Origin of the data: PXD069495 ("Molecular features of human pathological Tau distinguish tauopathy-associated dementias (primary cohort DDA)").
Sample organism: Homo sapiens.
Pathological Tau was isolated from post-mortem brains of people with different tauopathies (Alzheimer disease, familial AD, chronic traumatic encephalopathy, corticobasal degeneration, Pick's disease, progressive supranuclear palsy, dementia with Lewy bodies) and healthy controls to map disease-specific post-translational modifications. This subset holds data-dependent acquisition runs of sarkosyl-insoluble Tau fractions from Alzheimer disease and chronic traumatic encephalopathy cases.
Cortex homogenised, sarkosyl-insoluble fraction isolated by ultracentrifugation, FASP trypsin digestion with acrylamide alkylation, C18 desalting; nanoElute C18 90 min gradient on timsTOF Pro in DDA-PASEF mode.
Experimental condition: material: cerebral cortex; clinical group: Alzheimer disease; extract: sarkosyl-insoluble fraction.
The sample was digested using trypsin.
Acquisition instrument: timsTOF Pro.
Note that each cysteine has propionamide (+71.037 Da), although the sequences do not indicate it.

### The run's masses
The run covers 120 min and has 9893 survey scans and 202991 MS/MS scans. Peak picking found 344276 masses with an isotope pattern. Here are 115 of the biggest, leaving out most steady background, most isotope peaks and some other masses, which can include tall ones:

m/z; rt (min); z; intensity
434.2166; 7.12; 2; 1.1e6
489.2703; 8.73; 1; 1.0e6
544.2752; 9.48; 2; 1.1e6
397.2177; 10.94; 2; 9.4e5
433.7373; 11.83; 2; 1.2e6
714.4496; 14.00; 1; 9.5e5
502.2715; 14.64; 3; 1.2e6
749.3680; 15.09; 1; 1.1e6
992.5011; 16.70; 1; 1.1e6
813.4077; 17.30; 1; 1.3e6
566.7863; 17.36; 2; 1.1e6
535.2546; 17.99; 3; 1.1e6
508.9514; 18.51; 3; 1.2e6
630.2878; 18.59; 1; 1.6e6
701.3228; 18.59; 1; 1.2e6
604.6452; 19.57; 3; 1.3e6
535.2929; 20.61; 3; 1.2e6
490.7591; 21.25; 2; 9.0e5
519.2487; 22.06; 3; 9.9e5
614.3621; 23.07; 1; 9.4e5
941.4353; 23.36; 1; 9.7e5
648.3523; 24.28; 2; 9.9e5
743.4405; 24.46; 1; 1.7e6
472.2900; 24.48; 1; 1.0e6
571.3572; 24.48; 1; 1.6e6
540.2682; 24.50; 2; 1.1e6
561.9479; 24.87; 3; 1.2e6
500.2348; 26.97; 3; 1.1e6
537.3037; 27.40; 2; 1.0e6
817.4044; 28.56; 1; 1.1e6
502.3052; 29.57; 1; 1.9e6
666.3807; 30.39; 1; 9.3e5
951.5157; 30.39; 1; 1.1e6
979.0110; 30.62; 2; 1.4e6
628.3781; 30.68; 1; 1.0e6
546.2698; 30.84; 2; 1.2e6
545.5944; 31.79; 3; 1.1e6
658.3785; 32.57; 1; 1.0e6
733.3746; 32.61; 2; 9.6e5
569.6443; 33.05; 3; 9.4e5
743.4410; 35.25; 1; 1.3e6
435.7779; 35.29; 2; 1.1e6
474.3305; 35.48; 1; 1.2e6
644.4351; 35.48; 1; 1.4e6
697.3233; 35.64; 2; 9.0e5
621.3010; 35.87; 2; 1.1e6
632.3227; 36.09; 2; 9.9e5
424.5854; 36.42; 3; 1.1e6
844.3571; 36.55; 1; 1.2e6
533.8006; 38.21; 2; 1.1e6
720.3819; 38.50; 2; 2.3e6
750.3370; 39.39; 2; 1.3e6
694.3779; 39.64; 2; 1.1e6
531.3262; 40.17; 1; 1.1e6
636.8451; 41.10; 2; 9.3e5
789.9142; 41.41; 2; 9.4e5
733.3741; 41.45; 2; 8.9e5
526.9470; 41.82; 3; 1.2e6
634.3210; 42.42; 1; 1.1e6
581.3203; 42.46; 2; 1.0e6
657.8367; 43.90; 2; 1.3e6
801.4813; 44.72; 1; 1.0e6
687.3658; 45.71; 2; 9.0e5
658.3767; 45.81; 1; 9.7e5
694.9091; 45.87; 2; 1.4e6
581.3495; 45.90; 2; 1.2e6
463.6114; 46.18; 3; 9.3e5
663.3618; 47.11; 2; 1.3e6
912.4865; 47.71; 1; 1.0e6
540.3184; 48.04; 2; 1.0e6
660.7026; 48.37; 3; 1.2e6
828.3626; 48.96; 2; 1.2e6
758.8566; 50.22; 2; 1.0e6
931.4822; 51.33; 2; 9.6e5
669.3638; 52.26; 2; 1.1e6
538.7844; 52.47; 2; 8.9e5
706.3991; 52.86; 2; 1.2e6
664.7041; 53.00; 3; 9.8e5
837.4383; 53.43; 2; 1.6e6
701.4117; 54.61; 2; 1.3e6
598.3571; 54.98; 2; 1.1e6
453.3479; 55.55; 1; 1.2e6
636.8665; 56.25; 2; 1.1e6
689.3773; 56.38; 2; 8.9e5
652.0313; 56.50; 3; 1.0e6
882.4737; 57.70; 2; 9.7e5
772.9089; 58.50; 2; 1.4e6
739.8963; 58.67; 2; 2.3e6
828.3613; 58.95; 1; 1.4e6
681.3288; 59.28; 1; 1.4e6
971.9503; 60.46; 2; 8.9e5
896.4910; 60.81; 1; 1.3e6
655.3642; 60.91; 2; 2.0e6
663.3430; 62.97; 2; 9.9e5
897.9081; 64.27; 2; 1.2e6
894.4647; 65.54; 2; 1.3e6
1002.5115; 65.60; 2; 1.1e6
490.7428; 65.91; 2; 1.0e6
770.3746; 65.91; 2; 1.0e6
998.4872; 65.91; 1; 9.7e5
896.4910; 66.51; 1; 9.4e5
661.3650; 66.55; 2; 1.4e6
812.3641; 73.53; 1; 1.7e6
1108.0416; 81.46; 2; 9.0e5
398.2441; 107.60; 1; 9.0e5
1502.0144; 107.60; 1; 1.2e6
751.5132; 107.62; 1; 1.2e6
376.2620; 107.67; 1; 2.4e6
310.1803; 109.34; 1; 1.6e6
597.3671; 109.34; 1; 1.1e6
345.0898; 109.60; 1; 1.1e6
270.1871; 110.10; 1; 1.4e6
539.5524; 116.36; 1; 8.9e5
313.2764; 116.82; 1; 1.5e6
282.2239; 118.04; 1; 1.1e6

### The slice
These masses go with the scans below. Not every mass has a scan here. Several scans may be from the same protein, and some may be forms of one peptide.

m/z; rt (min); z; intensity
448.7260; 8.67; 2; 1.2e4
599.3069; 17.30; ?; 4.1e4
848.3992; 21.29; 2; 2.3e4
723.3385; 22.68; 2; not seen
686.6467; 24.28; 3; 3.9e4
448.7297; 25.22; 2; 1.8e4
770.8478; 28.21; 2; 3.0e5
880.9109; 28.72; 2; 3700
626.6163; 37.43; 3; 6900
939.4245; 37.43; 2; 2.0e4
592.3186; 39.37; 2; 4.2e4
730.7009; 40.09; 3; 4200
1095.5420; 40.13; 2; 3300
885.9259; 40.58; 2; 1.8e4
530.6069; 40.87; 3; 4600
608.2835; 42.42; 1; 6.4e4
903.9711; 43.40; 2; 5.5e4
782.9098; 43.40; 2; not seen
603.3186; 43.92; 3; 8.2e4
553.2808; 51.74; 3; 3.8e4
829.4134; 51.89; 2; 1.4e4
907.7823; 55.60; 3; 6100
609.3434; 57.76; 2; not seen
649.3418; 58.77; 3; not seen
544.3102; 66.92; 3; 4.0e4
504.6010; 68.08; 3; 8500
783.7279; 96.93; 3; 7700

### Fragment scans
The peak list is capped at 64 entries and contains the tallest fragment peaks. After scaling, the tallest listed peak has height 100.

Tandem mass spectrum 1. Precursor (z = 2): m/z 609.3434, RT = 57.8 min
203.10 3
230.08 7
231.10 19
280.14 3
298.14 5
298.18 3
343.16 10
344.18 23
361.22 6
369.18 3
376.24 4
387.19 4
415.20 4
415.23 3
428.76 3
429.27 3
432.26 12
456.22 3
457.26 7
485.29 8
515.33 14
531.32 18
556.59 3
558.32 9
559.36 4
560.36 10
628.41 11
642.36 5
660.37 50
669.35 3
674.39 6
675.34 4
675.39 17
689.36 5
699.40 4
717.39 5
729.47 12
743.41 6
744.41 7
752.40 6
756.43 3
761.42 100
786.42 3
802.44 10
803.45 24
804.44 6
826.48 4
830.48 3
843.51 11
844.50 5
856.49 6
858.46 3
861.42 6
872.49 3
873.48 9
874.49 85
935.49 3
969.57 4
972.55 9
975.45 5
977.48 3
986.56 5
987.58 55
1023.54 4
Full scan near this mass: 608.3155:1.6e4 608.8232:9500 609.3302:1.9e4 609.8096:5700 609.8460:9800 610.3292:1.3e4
Labelled peaks: y3 (361.22), y4 (432.26), y5 (531.32), y6 (660.37), y7 (761.42), y8 (874.49), y9 (987.58), b2 (231.10), b3 (344.18), b4 (457.26), b5 (558.32), b7 (786.42), y4-NH3 (415.23), y6-H2O (642.36), y7-H2O (743.41), y8-H2O (856.49), y9-H2O (969.57), y9-H2O^2 (485.29), b6-H2O (669.35), a2 (203.10), a4 (429.27), internal EVAS (387.19)
Best hit: TELLTEVASVR
Est. probability: 99%
Protein: Ankyrin-2 (ANK2, Q01484)
Apparently also in the isolation window: DNLAQDLATVR/2 at m/z 608.32, with b2 (230.08), b3 (343.16), y7 (802.44), y8 (873.48), y9 (986.56)

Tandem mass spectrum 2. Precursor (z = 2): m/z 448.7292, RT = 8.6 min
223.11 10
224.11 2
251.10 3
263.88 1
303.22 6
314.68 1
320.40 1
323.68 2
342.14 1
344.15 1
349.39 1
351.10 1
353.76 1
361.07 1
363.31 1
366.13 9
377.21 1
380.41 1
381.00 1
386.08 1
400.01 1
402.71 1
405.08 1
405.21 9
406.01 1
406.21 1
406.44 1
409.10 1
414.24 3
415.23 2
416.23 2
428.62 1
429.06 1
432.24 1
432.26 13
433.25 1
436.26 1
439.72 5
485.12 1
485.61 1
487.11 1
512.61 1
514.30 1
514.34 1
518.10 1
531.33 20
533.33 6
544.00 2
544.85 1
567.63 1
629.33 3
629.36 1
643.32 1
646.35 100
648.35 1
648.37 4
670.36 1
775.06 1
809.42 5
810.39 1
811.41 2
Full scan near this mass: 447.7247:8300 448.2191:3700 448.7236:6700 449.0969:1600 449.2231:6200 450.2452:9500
Labelled peaks: y4 (531.33), y5 (646.35), y5^2 (323.68), y6 (809.42), y6^2 (405.21), b2 (251.10), b3 (366.13), y4-NH3 (514.30), y5-NH3 (629.33), y5-H2O^2 (314.68), a2 (223.11), precursor-H2O^2 (439.72)
Best hit: SYDKLN(+0.98)R
Est. probability: 70%
Protein: Ankyrin-2 (ANK2, Q01484), if the peptide is right

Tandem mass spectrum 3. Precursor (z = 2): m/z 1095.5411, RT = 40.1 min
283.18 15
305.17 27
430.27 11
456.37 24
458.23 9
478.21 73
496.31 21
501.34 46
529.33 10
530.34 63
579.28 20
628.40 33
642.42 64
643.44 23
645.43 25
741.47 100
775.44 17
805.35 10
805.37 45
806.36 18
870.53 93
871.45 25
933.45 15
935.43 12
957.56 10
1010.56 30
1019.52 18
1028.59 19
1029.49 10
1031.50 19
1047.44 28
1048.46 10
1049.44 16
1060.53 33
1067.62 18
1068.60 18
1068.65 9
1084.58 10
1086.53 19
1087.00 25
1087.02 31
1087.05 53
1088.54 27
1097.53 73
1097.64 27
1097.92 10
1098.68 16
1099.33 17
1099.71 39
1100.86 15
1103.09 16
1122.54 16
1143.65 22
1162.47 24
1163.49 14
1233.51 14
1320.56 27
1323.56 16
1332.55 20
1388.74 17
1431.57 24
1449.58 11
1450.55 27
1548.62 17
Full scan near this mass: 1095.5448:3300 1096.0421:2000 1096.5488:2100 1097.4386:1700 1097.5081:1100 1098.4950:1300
Labelled peaks: y3 (478.21), y6 (805.35), y8 (1047.44), y9 (1162.47), y10 (1233.51), y11 (1320.56), y12 (1449.58), y18^2 (1031.50), b4 (430.27), b5 (529.33), b6 (642.42), b7 (741.47), b8 (870.53), b9 (957.56), b10 (1028.59), y12-H2O (1431.57), b17-NH3^2 (935.43), a5 (501.34), precursor-H2O^2 (1086.53), precursor-NH3^2 (1087.02)
Best hit: KTSLVIVESADNQPETCER
Est. probability: 99%
Protein: Ankyrin-2 (ANK2, Q01484)

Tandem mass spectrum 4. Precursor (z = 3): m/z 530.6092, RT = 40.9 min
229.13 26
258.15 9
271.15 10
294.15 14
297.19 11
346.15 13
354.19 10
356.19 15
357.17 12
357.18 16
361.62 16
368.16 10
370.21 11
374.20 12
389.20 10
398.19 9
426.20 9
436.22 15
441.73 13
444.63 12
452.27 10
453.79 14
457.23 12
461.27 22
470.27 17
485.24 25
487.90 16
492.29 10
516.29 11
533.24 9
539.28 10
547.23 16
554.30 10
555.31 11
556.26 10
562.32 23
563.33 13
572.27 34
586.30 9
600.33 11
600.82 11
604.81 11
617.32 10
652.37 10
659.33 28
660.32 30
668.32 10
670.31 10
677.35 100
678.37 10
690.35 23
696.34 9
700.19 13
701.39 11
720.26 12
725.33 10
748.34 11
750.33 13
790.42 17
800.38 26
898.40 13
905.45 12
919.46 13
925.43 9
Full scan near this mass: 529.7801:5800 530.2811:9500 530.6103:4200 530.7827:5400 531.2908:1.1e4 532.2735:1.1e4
Labelled peaks: y4 (461.27), y5 (562.32), y6 (677.35), y7 (790.42), y8 (905.45), y11^2 (617.32), b3 (357.17), b4 (485.24), b7 (800.38), y6-H2O (659.33), y6-NH3 (660.32), b6-NH3 (668.32)
Best hit: VEQQLSDLDTSVQK
Est. probability: 99%
Protein: Ankyrin-2 (ANK2, Q01484)

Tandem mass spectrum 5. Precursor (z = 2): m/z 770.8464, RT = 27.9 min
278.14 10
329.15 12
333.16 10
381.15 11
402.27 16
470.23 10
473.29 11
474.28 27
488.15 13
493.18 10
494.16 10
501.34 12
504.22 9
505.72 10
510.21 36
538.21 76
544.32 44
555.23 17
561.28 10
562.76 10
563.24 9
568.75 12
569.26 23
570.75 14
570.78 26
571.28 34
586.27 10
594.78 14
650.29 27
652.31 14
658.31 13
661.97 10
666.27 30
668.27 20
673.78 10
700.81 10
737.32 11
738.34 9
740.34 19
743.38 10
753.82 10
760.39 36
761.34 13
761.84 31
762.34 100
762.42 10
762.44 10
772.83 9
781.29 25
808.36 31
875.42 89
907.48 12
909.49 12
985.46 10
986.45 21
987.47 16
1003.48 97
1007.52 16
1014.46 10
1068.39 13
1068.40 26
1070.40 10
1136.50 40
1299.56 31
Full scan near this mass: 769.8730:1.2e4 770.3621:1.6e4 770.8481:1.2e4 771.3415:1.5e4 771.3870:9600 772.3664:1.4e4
Labelled peaks: y4 (402.27), y5 (501.34), y7 (762.42), y10 (1007.52), precursor-H2O^2 (761.34), precursor-NH3^2 (761.84), precursor-NH3^2+i (762.34)
Best hit: QDDCTGSCSVALAK as its M+1 isotope
Est. probability: 75%
Protein: Ankyrin-2 (ANK2, Q01484), if the peptide is right

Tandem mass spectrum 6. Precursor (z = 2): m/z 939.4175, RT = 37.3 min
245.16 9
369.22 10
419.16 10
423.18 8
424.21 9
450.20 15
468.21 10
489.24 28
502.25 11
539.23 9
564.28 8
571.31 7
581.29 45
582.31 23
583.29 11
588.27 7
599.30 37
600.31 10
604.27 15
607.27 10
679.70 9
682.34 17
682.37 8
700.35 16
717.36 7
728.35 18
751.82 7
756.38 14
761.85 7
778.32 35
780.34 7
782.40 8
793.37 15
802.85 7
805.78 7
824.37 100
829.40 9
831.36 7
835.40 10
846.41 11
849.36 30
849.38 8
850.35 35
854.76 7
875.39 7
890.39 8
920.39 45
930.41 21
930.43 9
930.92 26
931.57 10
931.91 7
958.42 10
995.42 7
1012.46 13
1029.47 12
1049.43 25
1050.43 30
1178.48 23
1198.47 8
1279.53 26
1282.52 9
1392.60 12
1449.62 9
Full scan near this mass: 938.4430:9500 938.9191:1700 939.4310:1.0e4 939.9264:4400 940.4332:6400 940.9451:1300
Labelled peaks: y4 (489.24), y5 (604.27), y6 (778.32), y7 (849.36), y8 (920.39), y9 (1049.43), y10 (1178.48), y11 (1279.53), y12 (1392.60), y13 (1449.62), y15^2 (824.37), b6 (599.30), b7 (700.35), b8 (829.40), b9 (958.42), b10 (1029.47), y7-H2O (831.36), b5-H2O (468.21), b6-H2O (581.29), b7-H2O (682.34), a6 (571.31), precursor-H2O^2 (930.41), precursor-NH3^2 (930.92), y9+i (1050.43)
Best hit: ETPTGLTEEAACDEGQR
Est. probability: 99%
Protein: Ankyrin-2 (ANK2, Q01484)

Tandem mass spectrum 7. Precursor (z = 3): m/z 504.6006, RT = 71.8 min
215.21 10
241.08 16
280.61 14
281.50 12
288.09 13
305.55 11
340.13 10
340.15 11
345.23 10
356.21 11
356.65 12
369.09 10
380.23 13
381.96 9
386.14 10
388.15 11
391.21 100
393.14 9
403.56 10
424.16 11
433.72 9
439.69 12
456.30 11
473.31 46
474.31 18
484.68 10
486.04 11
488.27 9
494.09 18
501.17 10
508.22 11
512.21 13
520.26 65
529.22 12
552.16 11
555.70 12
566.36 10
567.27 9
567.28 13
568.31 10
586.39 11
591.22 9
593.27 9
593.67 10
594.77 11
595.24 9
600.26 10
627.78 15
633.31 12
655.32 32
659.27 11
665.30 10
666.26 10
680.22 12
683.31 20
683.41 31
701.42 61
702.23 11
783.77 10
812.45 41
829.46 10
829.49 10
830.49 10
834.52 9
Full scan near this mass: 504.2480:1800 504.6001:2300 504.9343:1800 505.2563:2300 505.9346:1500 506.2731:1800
Labelled peaks: no assignments
Best hit: not identified

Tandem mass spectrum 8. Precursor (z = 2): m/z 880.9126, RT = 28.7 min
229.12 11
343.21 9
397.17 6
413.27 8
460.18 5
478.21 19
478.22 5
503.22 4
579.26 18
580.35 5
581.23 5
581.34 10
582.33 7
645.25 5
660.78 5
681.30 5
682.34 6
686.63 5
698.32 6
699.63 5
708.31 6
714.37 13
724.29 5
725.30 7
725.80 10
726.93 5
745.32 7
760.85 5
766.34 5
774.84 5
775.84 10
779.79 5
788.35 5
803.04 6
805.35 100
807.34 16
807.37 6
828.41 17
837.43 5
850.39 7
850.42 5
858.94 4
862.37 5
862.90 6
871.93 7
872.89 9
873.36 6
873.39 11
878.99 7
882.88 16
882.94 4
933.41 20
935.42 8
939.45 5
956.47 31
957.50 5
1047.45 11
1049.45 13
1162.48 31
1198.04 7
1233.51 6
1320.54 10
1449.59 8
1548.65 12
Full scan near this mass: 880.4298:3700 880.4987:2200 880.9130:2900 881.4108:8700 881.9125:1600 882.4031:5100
Against scan 3, the neutral mass is about 429.26 Da lighter. The peaks in common include scan 3's y3, y6, y8, y9, y10, y11 and y12.
Labelled peaks: y3 (478.21), y4 (579.26), y5 (708.31), y6 (805.35), y7 (933.41), y8 (1047.45), y9 (1162.48), y10 (1233.51), y11 (1320.54), y11^2 (660.78), y12 (1449.59), y12^2 (725.30), y13 (1548.65), y13^2 (774.84), b7 (714.37), b8 (828.41), b9 (956.47), b6-H2O (581.34), b9-NH3 (939.45), y12^2+i (725.80)
Best hit: VIVESADNQPETCER
Est. probability: 99%
Protein: Ankyrin-2 (ANK2, Q01484)

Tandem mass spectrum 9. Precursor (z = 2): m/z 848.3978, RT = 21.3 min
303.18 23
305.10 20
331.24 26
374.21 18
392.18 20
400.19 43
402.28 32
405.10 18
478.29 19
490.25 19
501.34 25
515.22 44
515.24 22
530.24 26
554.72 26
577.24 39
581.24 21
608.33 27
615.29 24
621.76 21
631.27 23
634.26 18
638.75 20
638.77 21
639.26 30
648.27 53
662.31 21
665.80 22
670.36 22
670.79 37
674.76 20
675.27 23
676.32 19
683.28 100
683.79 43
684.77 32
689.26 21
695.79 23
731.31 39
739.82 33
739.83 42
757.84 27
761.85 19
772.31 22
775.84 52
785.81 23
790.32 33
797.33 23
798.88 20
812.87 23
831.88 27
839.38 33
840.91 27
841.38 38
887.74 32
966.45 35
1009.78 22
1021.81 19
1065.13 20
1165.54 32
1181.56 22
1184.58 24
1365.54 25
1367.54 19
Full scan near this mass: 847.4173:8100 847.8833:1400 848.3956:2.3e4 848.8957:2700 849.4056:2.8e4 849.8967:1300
Labelled peaks: y3 (331.24), y4 (402.28), y5 (501.34), y11 (1181.56), b3 (400.19), b4 (515.22), b5 (689.26), b6 (790.32), b9^2 (554.72), b12 (1365.54), b12^2 (683.28), b13^2 (739.82), b6-H2O (772.31), b11-H2O^2 (638.75), b12-NH3^2 (674.76), b13-NH3^2 (731.31), precursor-H2O^2 (839.38), b12-NH3^2+i (675.27)
Best hit: RQDDCTGSCSVALAK
Est. probability: 99%
Protein: Ankyrin-2 (ANK2, Q01484)

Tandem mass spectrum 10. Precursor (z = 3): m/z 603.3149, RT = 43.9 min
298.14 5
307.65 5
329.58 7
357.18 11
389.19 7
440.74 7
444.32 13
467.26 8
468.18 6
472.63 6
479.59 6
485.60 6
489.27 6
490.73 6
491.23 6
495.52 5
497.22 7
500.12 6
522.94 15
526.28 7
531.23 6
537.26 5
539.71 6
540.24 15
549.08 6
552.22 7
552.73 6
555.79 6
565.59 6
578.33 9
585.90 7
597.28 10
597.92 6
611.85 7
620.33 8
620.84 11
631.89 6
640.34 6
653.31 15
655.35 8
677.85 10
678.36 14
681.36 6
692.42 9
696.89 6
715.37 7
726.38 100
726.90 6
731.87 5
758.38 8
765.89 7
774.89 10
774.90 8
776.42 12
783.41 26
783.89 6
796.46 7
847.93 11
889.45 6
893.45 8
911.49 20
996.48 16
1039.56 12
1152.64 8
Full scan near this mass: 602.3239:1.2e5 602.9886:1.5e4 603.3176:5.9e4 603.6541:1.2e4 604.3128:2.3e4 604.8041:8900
Labelled peaks: y4 (444.32), y7 (796.46), y8 (911.49), y9 (1039.56), y10 (1152.64), y11^2 (620.33), y12^2 (677.85), y13^2 (726.38), y14^2 (783.41), y15^2 (847.93), b3 (357.18), y14-NH3^2 (774.89), b5-NH3 (552.22), internal DQSH (468.18), y12^2+i (678.36)
Best hit: IENPN(+0.98)SLQDQSHALLK
Est. probability: 95%
Protein: Ankyrin-2 (ANK2, Q01484)

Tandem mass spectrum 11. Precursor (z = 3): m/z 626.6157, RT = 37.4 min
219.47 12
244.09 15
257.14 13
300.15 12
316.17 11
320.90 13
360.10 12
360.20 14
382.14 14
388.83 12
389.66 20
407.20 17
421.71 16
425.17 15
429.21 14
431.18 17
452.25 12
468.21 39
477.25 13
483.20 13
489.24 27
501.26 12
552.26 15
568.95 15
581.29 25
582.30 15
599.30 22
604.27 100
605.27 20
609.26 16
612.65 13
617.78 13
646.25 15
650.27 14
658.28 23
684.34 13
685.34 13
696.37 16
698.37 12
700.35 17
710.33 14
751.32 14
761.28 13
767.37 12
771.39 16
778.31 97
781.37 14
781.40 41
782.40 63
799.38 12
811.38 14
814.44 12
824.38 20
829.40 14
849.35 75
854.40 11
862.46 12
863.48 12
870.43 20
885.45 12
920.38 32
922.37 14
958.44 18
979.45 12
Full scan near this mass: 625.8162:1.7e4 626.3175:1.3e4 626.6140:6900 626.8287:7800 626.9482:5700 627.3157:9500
The same neutral mass as scan 6, in a different charge state and at about the same time. Shared peaks include scan 6's b8, b9, y4, y5, y6, y7, y8 and y15^2.
Labelled peaks: y3 (360.20), y4 (489.24), y5 (604.27), y6 (778.31), y6^2 (389.66), y7 (849.35), y7^2 (425.17), y8 (920.38), y15^2 (824.38), b6 (599.30), b7 (700.35), b8 (829.40), b9 (958.44), y6-NH3 (761.28), b5-H2O (468.21), b6-H2O (581.29), b8-H2O (811.38), a3 (300.15), internal TEEA (431.18)
Best hit: ETPTGLTEEAACDEGQR
Est. probability: 99%
Protein: Ankyrin-2 (ANK2, Q01484)

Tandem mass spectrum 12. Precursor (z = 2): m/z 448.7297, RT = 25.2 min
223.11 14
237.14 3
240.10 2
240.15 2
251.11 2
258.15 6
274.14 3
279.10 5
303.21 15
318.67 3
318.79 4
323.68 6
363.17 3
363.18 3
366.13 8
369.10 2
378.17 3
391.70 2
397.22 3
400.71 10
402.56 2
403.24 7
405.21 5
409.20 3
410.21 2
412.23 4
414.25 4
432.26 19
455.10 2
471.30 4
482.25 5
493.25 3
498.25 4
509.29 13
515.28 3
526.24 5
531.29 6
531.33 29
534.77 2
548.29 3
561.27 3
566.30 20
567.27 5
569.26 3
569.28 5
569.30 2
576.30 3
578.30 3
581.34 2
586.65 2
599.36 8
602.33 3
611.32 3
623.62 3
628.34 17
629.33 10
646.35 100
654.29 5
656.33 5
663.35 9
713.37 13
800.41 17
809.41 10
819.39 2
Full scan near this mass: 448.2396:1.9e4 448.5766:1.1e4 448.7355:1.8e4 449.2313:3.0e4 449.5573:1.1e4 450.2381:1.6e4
Labelled peaks: y3 (403.24), y4 (531.33), y5 (646.35), y5^2 (323.68), y6 (809.41), y6^2 (405.21), b2 (251.11), b3 (366.13), y5-H2O (628.34), y5-NH3 (629.33), a2 (223.11)
Best hit: SYDKLN(+0.98)R
Est. probability: 85%
Protein: Ankyrin-2 (ANK2, Q01484)

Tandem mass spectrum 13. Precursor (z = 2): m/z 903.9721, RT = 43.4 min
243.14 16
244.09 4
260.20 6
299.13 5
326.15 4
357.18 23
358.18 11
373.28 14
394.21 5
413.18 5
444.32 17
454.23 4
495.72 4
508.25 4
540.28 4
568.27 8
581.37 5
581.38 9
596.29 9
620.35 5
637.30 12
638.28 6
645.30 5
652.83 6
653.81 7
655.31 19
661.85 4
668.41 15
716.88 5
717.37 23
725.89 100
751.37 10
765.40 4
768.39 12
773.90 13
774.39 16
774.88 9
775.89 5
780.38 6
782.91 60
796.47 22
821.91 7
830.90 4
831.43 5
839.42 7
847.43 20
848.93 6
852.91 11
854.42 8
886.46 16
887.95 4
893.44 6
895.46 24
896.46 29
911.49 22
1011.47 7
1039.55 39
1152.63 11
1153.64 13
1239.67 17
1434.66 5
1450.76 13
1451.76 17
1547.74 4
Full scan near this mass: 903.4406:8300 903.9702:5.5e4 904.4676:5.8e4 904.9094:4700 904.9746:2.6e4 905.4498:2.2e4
Against scan 10, this peptide measures about 0.99 Da lighter. Recurring here: scan 10's b3, y4, y7, y8, y9 and y10. Moved by the same mass, divided by the ion's charge: that scan's y13^2 to 725.89, y14^2 to 782.91, y15^2 to 847.43.
Labelled peaks: y2 (260.20), y3 (373.28), y4 (444.32), y5 (581.38), y6 (668.41), y7 (796.47), y8 (911.49), y9 (1039.55), y10 (1152.63), y11 (1239.67), y11^2 (620.35), y13 (1450.76), y13^2 (725.89), y14^2 (782.91), y15^2 (847.43), b2 (243.14), b3 (357.18), b4 (454.23), b5 (568.27), b6 (655.31), b7 (768.39), b8 (896.46), b9 (1011.47), b13 (1434.66), b14 (1547.74), y13-H2O^2 (716.88), y13-NH3^2 (717.37), y14-H2O^2 (773.90), y14-NH3^2 (774.39), b6-H2O (637.30), b6-NH3 (638.28), b7-NH3 (751.37), b15-H2O^2 (821.91), a5 (540.28), precursor-NH3^2 (895.46), internal EN (244.09), internal PNS (299.13), internal NPNS (413.18), y10+i (1153.64), y13+i (1451.76)
Best hit: IENPNSLQDQSHALLK
Est. probability: 99%
Protein: Ankyrin-2 (ANK2, Q01484)

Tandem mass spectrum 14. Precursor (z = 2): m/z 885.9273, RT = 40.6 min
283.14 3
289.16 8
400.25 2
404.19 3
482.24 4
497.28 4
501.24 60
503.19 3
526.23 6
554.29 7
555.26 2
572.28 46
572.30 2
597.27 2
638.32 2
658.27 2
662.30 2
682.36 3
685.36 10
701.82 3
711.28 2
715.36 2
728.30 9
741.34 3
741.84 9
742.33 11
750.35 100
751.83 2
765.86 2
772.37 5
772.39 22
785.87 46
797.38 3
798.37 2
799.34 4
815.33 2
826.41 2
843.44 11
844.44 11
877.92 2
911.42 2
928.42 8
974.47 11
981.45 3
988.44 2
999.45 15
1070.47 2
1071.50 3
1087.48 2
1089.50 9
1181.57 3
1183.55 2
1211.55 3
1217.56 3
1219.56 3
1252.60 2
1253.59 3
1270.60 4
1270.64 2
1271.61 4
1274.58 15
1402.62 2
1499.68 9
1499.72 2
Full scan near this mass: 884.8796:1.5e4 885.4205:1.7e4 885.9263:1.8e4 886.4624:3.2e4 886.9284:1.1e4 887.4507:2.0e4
Labelled peaks: y2 (289.16), y3 (404.19), y4 (501.24), y5 (572.28), y6 (685.36), y7 (772.39), y8 (843.44), y9 (974.47), y10 (1089.50), y11 (1217.56), y12 (1274.58), y13^2 (701.82), y14 (1499.68), y14^2 (750.35), y15^2 (785.87), b5 (497.28), b6 (554.29), b7 (682.36), b8 (797.38), b9 (928.42), b10 (999.45), b13 (1270.60), y5-NH3 (555.26), y8-NH3 (826.41), y10-H2O (1071.50), y14-H2O^2 (741.34), y14-NH3^2 (741.84), b10-H2O (981.45), b12-H2O (1181.57), b13-H2O (1252.60), b13-NH3 (1253.59), internal PQG (283.14), y8+i (844.44), b13+i (1271.61)
Best hit: TVAPQGQDMASIAPDNR
Est. probability: 99%
Protein: Ankyrin-2 (ANK2, Q01484)

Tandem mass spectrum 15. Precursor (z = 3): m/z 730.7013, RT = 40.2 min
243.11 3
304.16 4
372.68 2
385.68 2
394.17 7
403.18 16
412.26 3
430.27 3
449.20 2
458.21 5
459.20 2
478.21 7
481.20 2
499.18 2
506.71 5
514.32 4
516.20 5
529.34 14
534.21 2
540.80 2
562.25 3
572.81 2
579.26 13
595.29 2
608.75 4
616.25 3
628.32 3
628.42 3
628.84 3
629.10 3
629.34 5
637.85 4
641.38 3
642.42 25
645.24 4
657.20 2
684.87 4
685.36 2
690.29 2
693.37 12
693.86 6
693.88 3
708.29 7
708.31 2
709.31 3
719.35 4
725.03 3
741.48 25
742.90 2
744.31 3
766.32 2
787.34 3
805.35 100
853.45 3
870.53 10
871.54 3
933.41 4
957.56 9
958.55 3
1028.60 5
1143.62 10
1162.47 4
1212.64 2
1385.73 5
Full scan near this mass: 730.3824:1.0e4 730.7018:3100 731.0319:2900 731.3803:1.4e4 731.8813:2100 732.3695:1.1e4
The same neutral mass as scan 3, at another charge and at about the same time. The peaks in common include scan 3's b6, b7, b8, b9, b10, y3, y6 and y9.
Labelled peaks: y2 (304.16), y3 (478.21), y4 (579.26), y5 (708.29), y6 (805.35), y6^2 (403.18), y7 (933.41), y9 (1162.47), b4 (430.27), b5 (529.34), b6 (642.42), b7 (741.48), b8 (870.53), b9 (957.56), b10 (1028.60), b11 (1143.62), b12^2 (629.34), b13 (1385.73), b13^2 (693.37), y5-H2O (690.29), y6-H2O (787.34), y6-H2O^2 (394.17), y7-H2O^2 (458.21), y10-NH3^2 (608.75), y13-NH3^2 (766.32), b4-H2O (412.26), precursor-NH3^3 (725.03), internal NQ (243.11)
Best hit: KTSLVIVESADNQPETCER
Est. probability: 99%
Protein: Ankyrin-2 (ANK2, Q01484)

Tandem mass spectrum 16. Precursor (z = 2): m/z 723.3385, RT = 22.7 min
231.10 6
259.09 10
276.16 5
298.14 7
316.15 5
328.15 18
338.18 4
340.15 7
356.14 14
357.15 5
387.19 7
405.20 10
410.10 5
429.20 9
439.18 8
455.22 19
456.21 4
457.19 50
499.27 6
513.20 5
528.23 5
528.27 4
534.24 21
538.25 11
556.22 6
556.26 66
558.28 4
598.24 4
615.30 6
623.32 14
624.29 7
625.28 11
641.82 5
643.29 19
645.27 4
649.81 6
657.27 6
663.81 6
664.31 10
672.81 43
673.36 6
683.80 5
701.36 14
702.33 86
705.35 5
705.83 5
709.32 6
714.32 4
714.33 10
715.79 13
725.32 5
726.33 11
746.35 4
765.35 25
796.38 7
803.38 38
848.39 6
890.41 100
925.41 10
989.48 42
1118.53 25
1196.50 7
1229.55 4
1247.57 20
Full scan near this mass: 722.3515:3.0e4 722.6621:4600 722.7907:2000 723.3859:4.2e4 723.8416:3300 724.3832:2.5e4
Labelled peaks: y3 (405.20), y4 (534.24), y6 (702.33), y7 (803.38), y8 (890.41), y9 (989.48), y10 (1118.53), y11 (1247.57), y11^2 (624.29), y12^2 (672.81), b3 (328.15), b4 (457.19), b5 (556.26), b6 (643.29), y3-H2O (387.19), y11-H2O (1229.55), y12-H2O^2 (663.81), b4-H2O (439.18), b5-H2O (538.25), b6-H2O (625.28), b7-H2O (726.33), a4 (429.20), a6 (615.30), precursor-H2O^2 (714.33), internal EE-CO (231.10), internal EE (259.09), internal PAE (298.14), internal EVS (316.15), internal PEE (356.14), internal PEEV (455.22), internal PAEEE (556.22)
Best hit: TPEEVSTPAEEEK
Est. probability: 99%
Protein: Ankyrin-2 (ANK2, Q01484)

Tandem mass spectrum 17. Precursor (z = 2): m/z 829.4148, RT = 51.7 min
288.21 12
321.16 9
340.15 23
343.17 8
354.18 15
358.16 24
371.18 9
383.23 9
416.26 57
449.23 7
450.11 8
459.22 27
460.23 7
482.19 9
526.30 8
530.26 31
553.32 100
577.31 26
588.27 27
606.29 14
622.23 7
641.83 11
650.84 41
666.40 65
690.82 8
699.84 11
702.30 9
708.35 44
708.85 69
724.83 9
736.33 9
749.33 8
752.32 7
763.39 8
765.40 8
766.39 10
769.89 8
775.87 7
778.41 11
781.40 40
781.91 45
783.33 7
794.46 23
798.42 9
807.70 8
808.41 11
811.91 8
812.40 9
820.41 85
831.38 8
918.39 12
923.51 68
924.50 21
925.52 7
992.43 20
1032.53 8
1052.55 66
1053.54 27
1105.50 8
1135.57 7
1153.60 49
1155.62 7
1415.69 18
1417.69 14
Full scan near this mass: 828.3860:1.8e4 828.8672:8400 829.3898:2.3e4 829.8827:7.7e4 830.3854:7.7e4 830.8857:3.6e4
Labelled peaks: y2 (288.21), y3 (416.26), y4 (553.32), y5 (666.40), y6 (794.46), y7 (923.51), y8 (1052.55), y9 (1153.60), y9^2 (577.31), y10^2 (650.84), y11 (1415.69), y11^2 (708.35), b3 (358.16), b5 (606.29), b8 (992.43), b9 (1105.50), y9-H2O (1135.57), y10-H2O^2 (641.83), y11-NH3^2 (699.84), b3-H2O (340.15), b5-H2O (588.27), precursor-H2O^2 (820.41), y11^2+i (708.85)
Best hit: ELDFTEEQIHQIR
Est. probability: 99%
Protein: Ankyrin-2 (ANK2, Q01484)

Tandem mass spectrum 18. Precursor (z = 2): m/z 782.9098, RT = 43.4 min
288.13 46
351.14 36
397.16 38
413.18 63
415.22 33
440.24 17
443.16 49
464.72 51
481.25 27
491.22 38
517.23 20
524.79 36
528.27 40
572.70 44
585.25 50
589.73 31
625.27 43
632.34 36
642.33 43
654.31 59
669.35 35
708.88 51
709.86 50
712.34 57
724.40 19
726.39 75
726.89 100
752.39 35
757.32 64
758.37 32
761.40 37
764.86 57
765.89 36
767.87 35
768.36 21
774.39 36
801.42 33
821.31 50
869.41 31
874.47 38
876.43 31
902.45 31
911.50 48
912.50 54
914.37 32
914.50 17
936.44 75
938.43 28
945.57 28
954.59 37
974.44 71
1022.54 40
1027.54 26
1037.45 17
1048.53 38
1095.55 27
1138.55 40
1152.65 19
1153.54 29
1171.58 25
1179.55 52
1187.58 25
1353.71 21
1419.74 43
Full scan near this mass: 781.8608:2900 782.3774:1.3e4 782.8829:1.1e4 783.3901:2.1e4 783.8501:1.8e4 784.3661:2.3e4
Labelled peaks: no assignments
Best hit: unidentified

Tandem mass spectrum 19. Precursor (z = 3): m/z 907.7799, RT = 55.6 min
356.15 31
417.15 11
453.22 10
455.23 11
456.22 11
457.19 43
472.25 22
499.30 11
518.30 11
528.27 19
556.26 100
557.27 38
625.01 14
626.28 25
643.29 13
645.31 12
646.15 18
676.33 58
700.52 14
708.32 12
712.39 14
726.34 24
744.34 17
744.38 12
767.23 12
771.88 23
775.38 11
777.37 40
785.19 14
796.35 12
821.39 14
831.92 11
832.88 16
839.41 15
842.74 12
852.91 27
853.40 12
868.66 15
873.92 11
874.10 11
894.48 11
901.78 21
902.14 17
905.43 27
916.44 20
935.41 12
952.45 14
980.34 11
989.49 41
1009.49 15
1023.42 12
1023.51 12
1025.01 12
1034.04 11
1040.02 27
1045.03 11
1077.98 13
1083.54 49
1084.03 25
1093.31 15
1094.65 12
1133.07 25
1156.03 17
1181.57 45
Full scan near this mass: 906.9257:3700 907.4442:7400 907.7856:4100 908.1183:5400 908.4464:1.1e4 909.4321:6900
Relative to scan 16, this peptide measures about 1275.66 Da heavier. Recurring here: scan 16's b4, b5 and b6.
Labelled peaks: y6 (676.33), y7 (777.37), y8 (905.43), y8^2 (453.22), y10 (1181.57), y17^2 (989.49), y18^2 (1040.02), y19^2 (1083.54), y20^2 (1133.07), y23^3 (874.10), b4 (457.19), b5 (556.26), b6 (643.29), b7 (744.34), b18^2 (1023.51), y14-H2O^2 (831.92), b7-H2O (726.34), a5 (528.27), precursor-H2O^3 (901.78), internal PEE (356.15), internal LYLQ (518.30)
Best hit: TPEEVSTPAEEEKLYLQTPTSSER
Est. probability: 90%
Protein: Ankyrin-2 (ANK2, Q01484)

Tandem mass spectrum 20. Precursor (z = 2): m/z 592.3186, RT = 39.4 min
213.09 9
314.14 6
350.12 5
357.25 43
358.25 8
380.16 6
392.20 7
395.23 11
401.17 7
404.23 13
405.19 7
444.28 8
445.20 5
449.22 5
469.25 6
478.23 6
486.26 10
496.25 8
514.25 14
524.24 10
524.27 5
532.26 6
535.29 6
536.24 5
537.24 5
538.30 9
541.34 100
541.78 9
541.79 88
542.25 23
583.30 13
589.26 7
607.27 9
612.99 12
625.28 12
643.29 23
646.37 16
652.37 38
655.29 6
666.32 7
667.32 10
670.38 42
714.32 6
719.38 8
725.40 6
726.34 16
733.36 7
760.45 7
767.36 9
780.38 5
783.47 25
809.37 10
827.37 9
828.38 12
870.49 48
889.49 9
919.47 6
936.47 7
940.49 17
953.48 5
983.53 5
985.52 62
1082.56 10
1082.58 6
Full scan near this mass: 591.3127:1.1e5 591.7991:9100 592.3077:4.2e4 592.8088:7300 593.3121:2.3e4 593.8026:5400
Labelled peaks: y3 (357.25), y4 (444.28), y5 (541.34), y6 (670.38), y7 (783.47), y8 (870.49), y9 (985.52), y10 (1082.58), y10^2 (541.79), b3 (314.14), b4 (401.17), b5 (514.25), b6 (643.29), b8 (827.37), y6-H2O (652.37), b5-H2O (496.25), b6-H2O (625.28), b8-H2O (809.37), a5 (486.26), precursor-H2O^2 (583.30), internal PD (213.09), internal DSLE (445.20), internal PDSLE (542.25)
Best hit: TPDSLEPSPLK
Est. probability: 99%
Protein: Ankyrin-2 (ANK2, Q01484)

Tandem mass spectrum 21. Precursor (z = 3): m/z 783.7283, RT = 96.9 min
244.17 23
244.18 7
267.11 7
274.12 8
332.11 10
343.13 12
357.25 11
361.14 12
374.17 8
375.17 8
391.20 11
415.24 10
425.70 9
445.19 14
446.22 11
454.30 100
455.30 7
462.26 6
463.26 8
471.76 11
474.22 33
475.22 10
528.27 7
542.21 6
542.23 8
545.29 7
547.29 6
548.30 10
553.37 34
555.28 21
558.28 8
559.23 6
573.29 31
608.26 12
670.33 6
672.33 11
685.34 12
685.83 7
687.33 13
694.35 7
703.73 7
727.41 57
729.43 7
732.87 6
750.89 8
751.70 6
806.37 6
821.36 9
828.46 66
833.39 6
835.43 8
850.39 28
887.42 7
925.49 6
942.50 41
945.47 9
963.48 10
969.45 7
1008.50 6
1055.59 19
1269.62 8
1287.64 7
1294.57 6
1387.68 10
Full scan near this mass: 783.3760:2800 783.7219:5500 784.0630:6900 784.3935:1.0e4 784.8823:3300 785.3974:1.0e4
Labelled peaks: y2 (244.17), y3 (357.25), y4 (454.30), y5 (553.37), y6 (727.41), y7 (828.46), y8 (942.50), y8^2 (471.76), y9 (1055.59), b4 (361.14), b5 (474.22), b6 (573.29), b7 (687.33), b8 (850.39), b9 (963.48), b12 (1294.57), y8-NH3 (925.49), y12-NH3^2 (685.34), b4-H2O (343.13), b6-H2O (555.28), b9-H2O (945.47), a5 (446.22), a6 (545.29), internal CV (274.12), internal TDD (332.11), internal TCV (375.17), internal NYL (391.20), internal LTDD (445.19)
Best hit: DSTGLVNYLTDDLNTCVPLPK
Est. probability: 99%
Protein: Ankyrin-2 (ANK2, Q01484)

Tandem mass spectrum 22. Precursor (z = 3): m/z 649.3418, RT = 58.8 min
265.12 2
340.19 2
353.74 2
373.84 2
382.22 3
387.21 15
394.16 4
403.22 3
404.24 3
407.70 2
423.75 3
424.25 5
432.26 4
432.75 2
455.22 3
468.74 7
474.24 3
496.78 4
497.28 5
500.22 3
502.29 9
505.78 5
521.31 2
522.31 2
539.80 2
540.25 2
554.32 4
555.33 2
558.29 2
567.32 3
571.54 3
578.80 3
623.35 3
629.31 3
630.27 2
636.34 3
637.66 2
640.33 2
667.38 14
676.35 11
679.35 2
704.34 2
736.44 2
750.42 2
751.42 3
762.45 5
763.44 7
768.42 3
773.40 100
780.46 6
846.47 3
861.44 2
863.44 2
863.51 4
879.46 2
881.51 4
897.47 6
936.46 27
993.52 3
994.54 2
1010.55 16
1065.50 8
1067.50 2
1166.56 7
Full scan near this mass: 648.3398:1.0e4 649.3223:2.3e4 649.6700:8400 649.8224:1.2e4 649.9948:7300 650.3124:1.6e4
Labelled peaks: y4 (502.29), y5 (676.35), y6 (773.40), y6^2 (387.21), y7 (936.46), y7^2 (468.74), y8 (1065.50), y9 (1166.56), y10^2 (640.33), b6 (667.38), b7 (780.46), b8 (881.51), b9 (1010.55), b9^2 (505.78), b5-NH3 (521.31), b7-H2O (762.45), b7-NH3 (763.44), b7-NH3^2 (382.22), b8-H2O (863.51), b8-H2O^2 (432.26), b8-NH3^2 (432.75), b9-NH3 (993.52), b9-H2O^2 (496.78), b10-NH3^2 (578.80), internal PLE (340.19), internal TEY (394.16), internal PLEIT (554.32)
Best hit: QKAPLEITEYPCVEVR
Est. probability: 90%
Protein: Ankyrin-2 (ANK2, Q01484)

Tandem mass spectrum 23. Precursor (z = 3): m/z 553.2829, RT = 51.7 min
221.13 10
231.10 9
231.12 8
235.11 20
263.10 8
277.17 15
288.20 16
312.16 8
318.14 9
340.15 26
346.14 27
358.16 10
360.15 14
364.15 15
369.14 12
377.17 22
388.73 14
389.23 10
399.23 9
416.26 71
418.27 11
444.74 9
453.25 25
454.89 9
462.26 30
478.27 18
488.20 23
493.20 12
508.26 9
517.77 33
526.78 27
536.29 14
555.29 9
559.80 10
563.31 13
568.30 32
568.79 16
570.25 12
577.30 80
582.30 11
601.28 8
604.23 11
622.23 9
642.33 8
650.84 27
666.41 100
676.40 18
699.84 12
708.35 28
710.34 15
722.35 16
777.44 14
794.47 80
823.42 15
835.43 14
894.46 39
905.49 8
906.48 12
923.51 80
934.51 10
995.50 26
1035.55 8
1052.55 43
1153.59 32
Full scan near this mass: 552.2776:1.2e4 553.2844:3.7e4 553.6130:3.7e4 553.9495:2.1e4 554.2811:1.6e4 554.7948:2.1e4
Same neutral mass as scan 17, at another charge and at about the same time. The peaks in common include scan 17's y5, y6, y7, y8, y9, y9^2, y10^2 and y11^2.
Labelled peaks: y2 (288.20), y3 (416.26), y4^2 (277.17), y5 (666.41), y6 (794.47), y7 (923.51), y7^2 (462.26), y8 (1052.55), y8^2 (526.78), y9 (1153.59), y9^2 (577.30), y10^2 (650.84), y11^2 (708.35), b3 (358.16), y3-NH3 (399.23), y4-NH3 (536.29), y6-NH3 (777.44), y6-NH3^2 (389.23), y7-H2O (905.49), y7-NH3 (906.48), y7-H2O^2 (453.25), y8-H2O^2 (517.77), y9-H2O^2 (568.30), y9-NH3^2 (568.79), y10-NH3^2 (642.33), y11-NH3^2 (699.84), b3-H2O (340.15), internal TE (231.10), internal DF-CO (235.11), internal DF (263.10), internal DFT-H2O (346.14), internal DFT (364.15), internal TEEQ (488.20), internal DFTE (493.20)
Best hit: ELDFTEEQIHQIR
Est. probability: 99%
Protein: Ankyrin-2 (ANK2, Q01484)

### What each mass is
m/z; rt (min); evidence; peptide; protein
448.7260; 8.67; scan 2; SYDKLN(+0.98)R (uncertain); ANK2, if the peptide is right
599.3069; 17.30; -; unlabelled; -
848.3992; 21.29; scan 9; RQDDCTGSCSVALAK; ANK2
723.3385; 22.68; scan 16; TPEEVSTPAEEEK; ANK2
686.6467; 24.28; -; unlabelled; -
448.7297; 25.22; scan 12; SYDKLN(+0.98)R; ANK2
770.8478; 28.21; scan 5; QDDCTGSCSVALAK as its M+1 isotope (uncertain); ANK2, if the peptide is right
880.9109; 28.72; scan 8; VIVESADNQPETCER; ANK2
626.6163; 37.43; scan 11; ETPTGLTEEAACDEGQR; ANK2
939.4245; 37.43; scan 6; ETPTGLTEEAACDEGQR; ANK2
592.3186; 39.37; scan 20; TPDSLEPSPLK; ANK2
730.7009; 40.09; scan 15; KTSLVIVESADNQPETCER; ANK2
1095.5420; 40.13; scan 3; KTSLVIVESADNQPETCER; ANK2
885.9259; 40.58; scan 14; TVAPQGQDMASIAPDNR; ANK2
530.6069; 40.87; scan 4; VEQQLSDLDTSVQK; ANK2
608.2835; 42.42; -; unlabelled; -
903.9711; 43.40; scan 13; IENPNSLQDQSHALLK; ANK2
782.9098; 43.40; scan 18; unlabelled; -
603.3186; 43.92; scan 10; IENPN(+0.98)SLQDQSHALLK; ANK2
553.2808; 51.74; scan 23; ELDFTEEQIHQIR; ANK2
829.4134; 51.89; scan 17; ELDFTEEQIHQIR; ANK2
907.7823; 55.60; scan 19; TPEEVSTPAEEEKLYLQTPTSSER; ANK2
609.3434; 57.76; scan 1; TELLTEVASVR; ANK2
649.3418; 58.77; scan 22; QKAPLEITEYPCVEVR; ANK2
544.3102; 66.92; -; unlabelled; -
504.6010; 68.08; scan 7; unlabelled; -
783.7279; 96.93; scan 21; DSTGLVNYLTDDLNTCVPLPK; ANK2

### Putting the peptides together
- Scans 1, 3, 4, 6, 8, 9, 10, 11, 12, 13, 14, 15, 16, 17, 19, 20, 21, 22 and 23: 15 peptides of Ankyrin-2 (ANK2, Q01484). These scans cover residues 1605-1620, 1632-1652, 2323-2354, 2451-2461, 2496-2506, 2758-2764, 3357-3387, 3590-3618, 3797-3820 and 3843-3861 of its 3957 residues. Scans 2 and 5 may belong here too.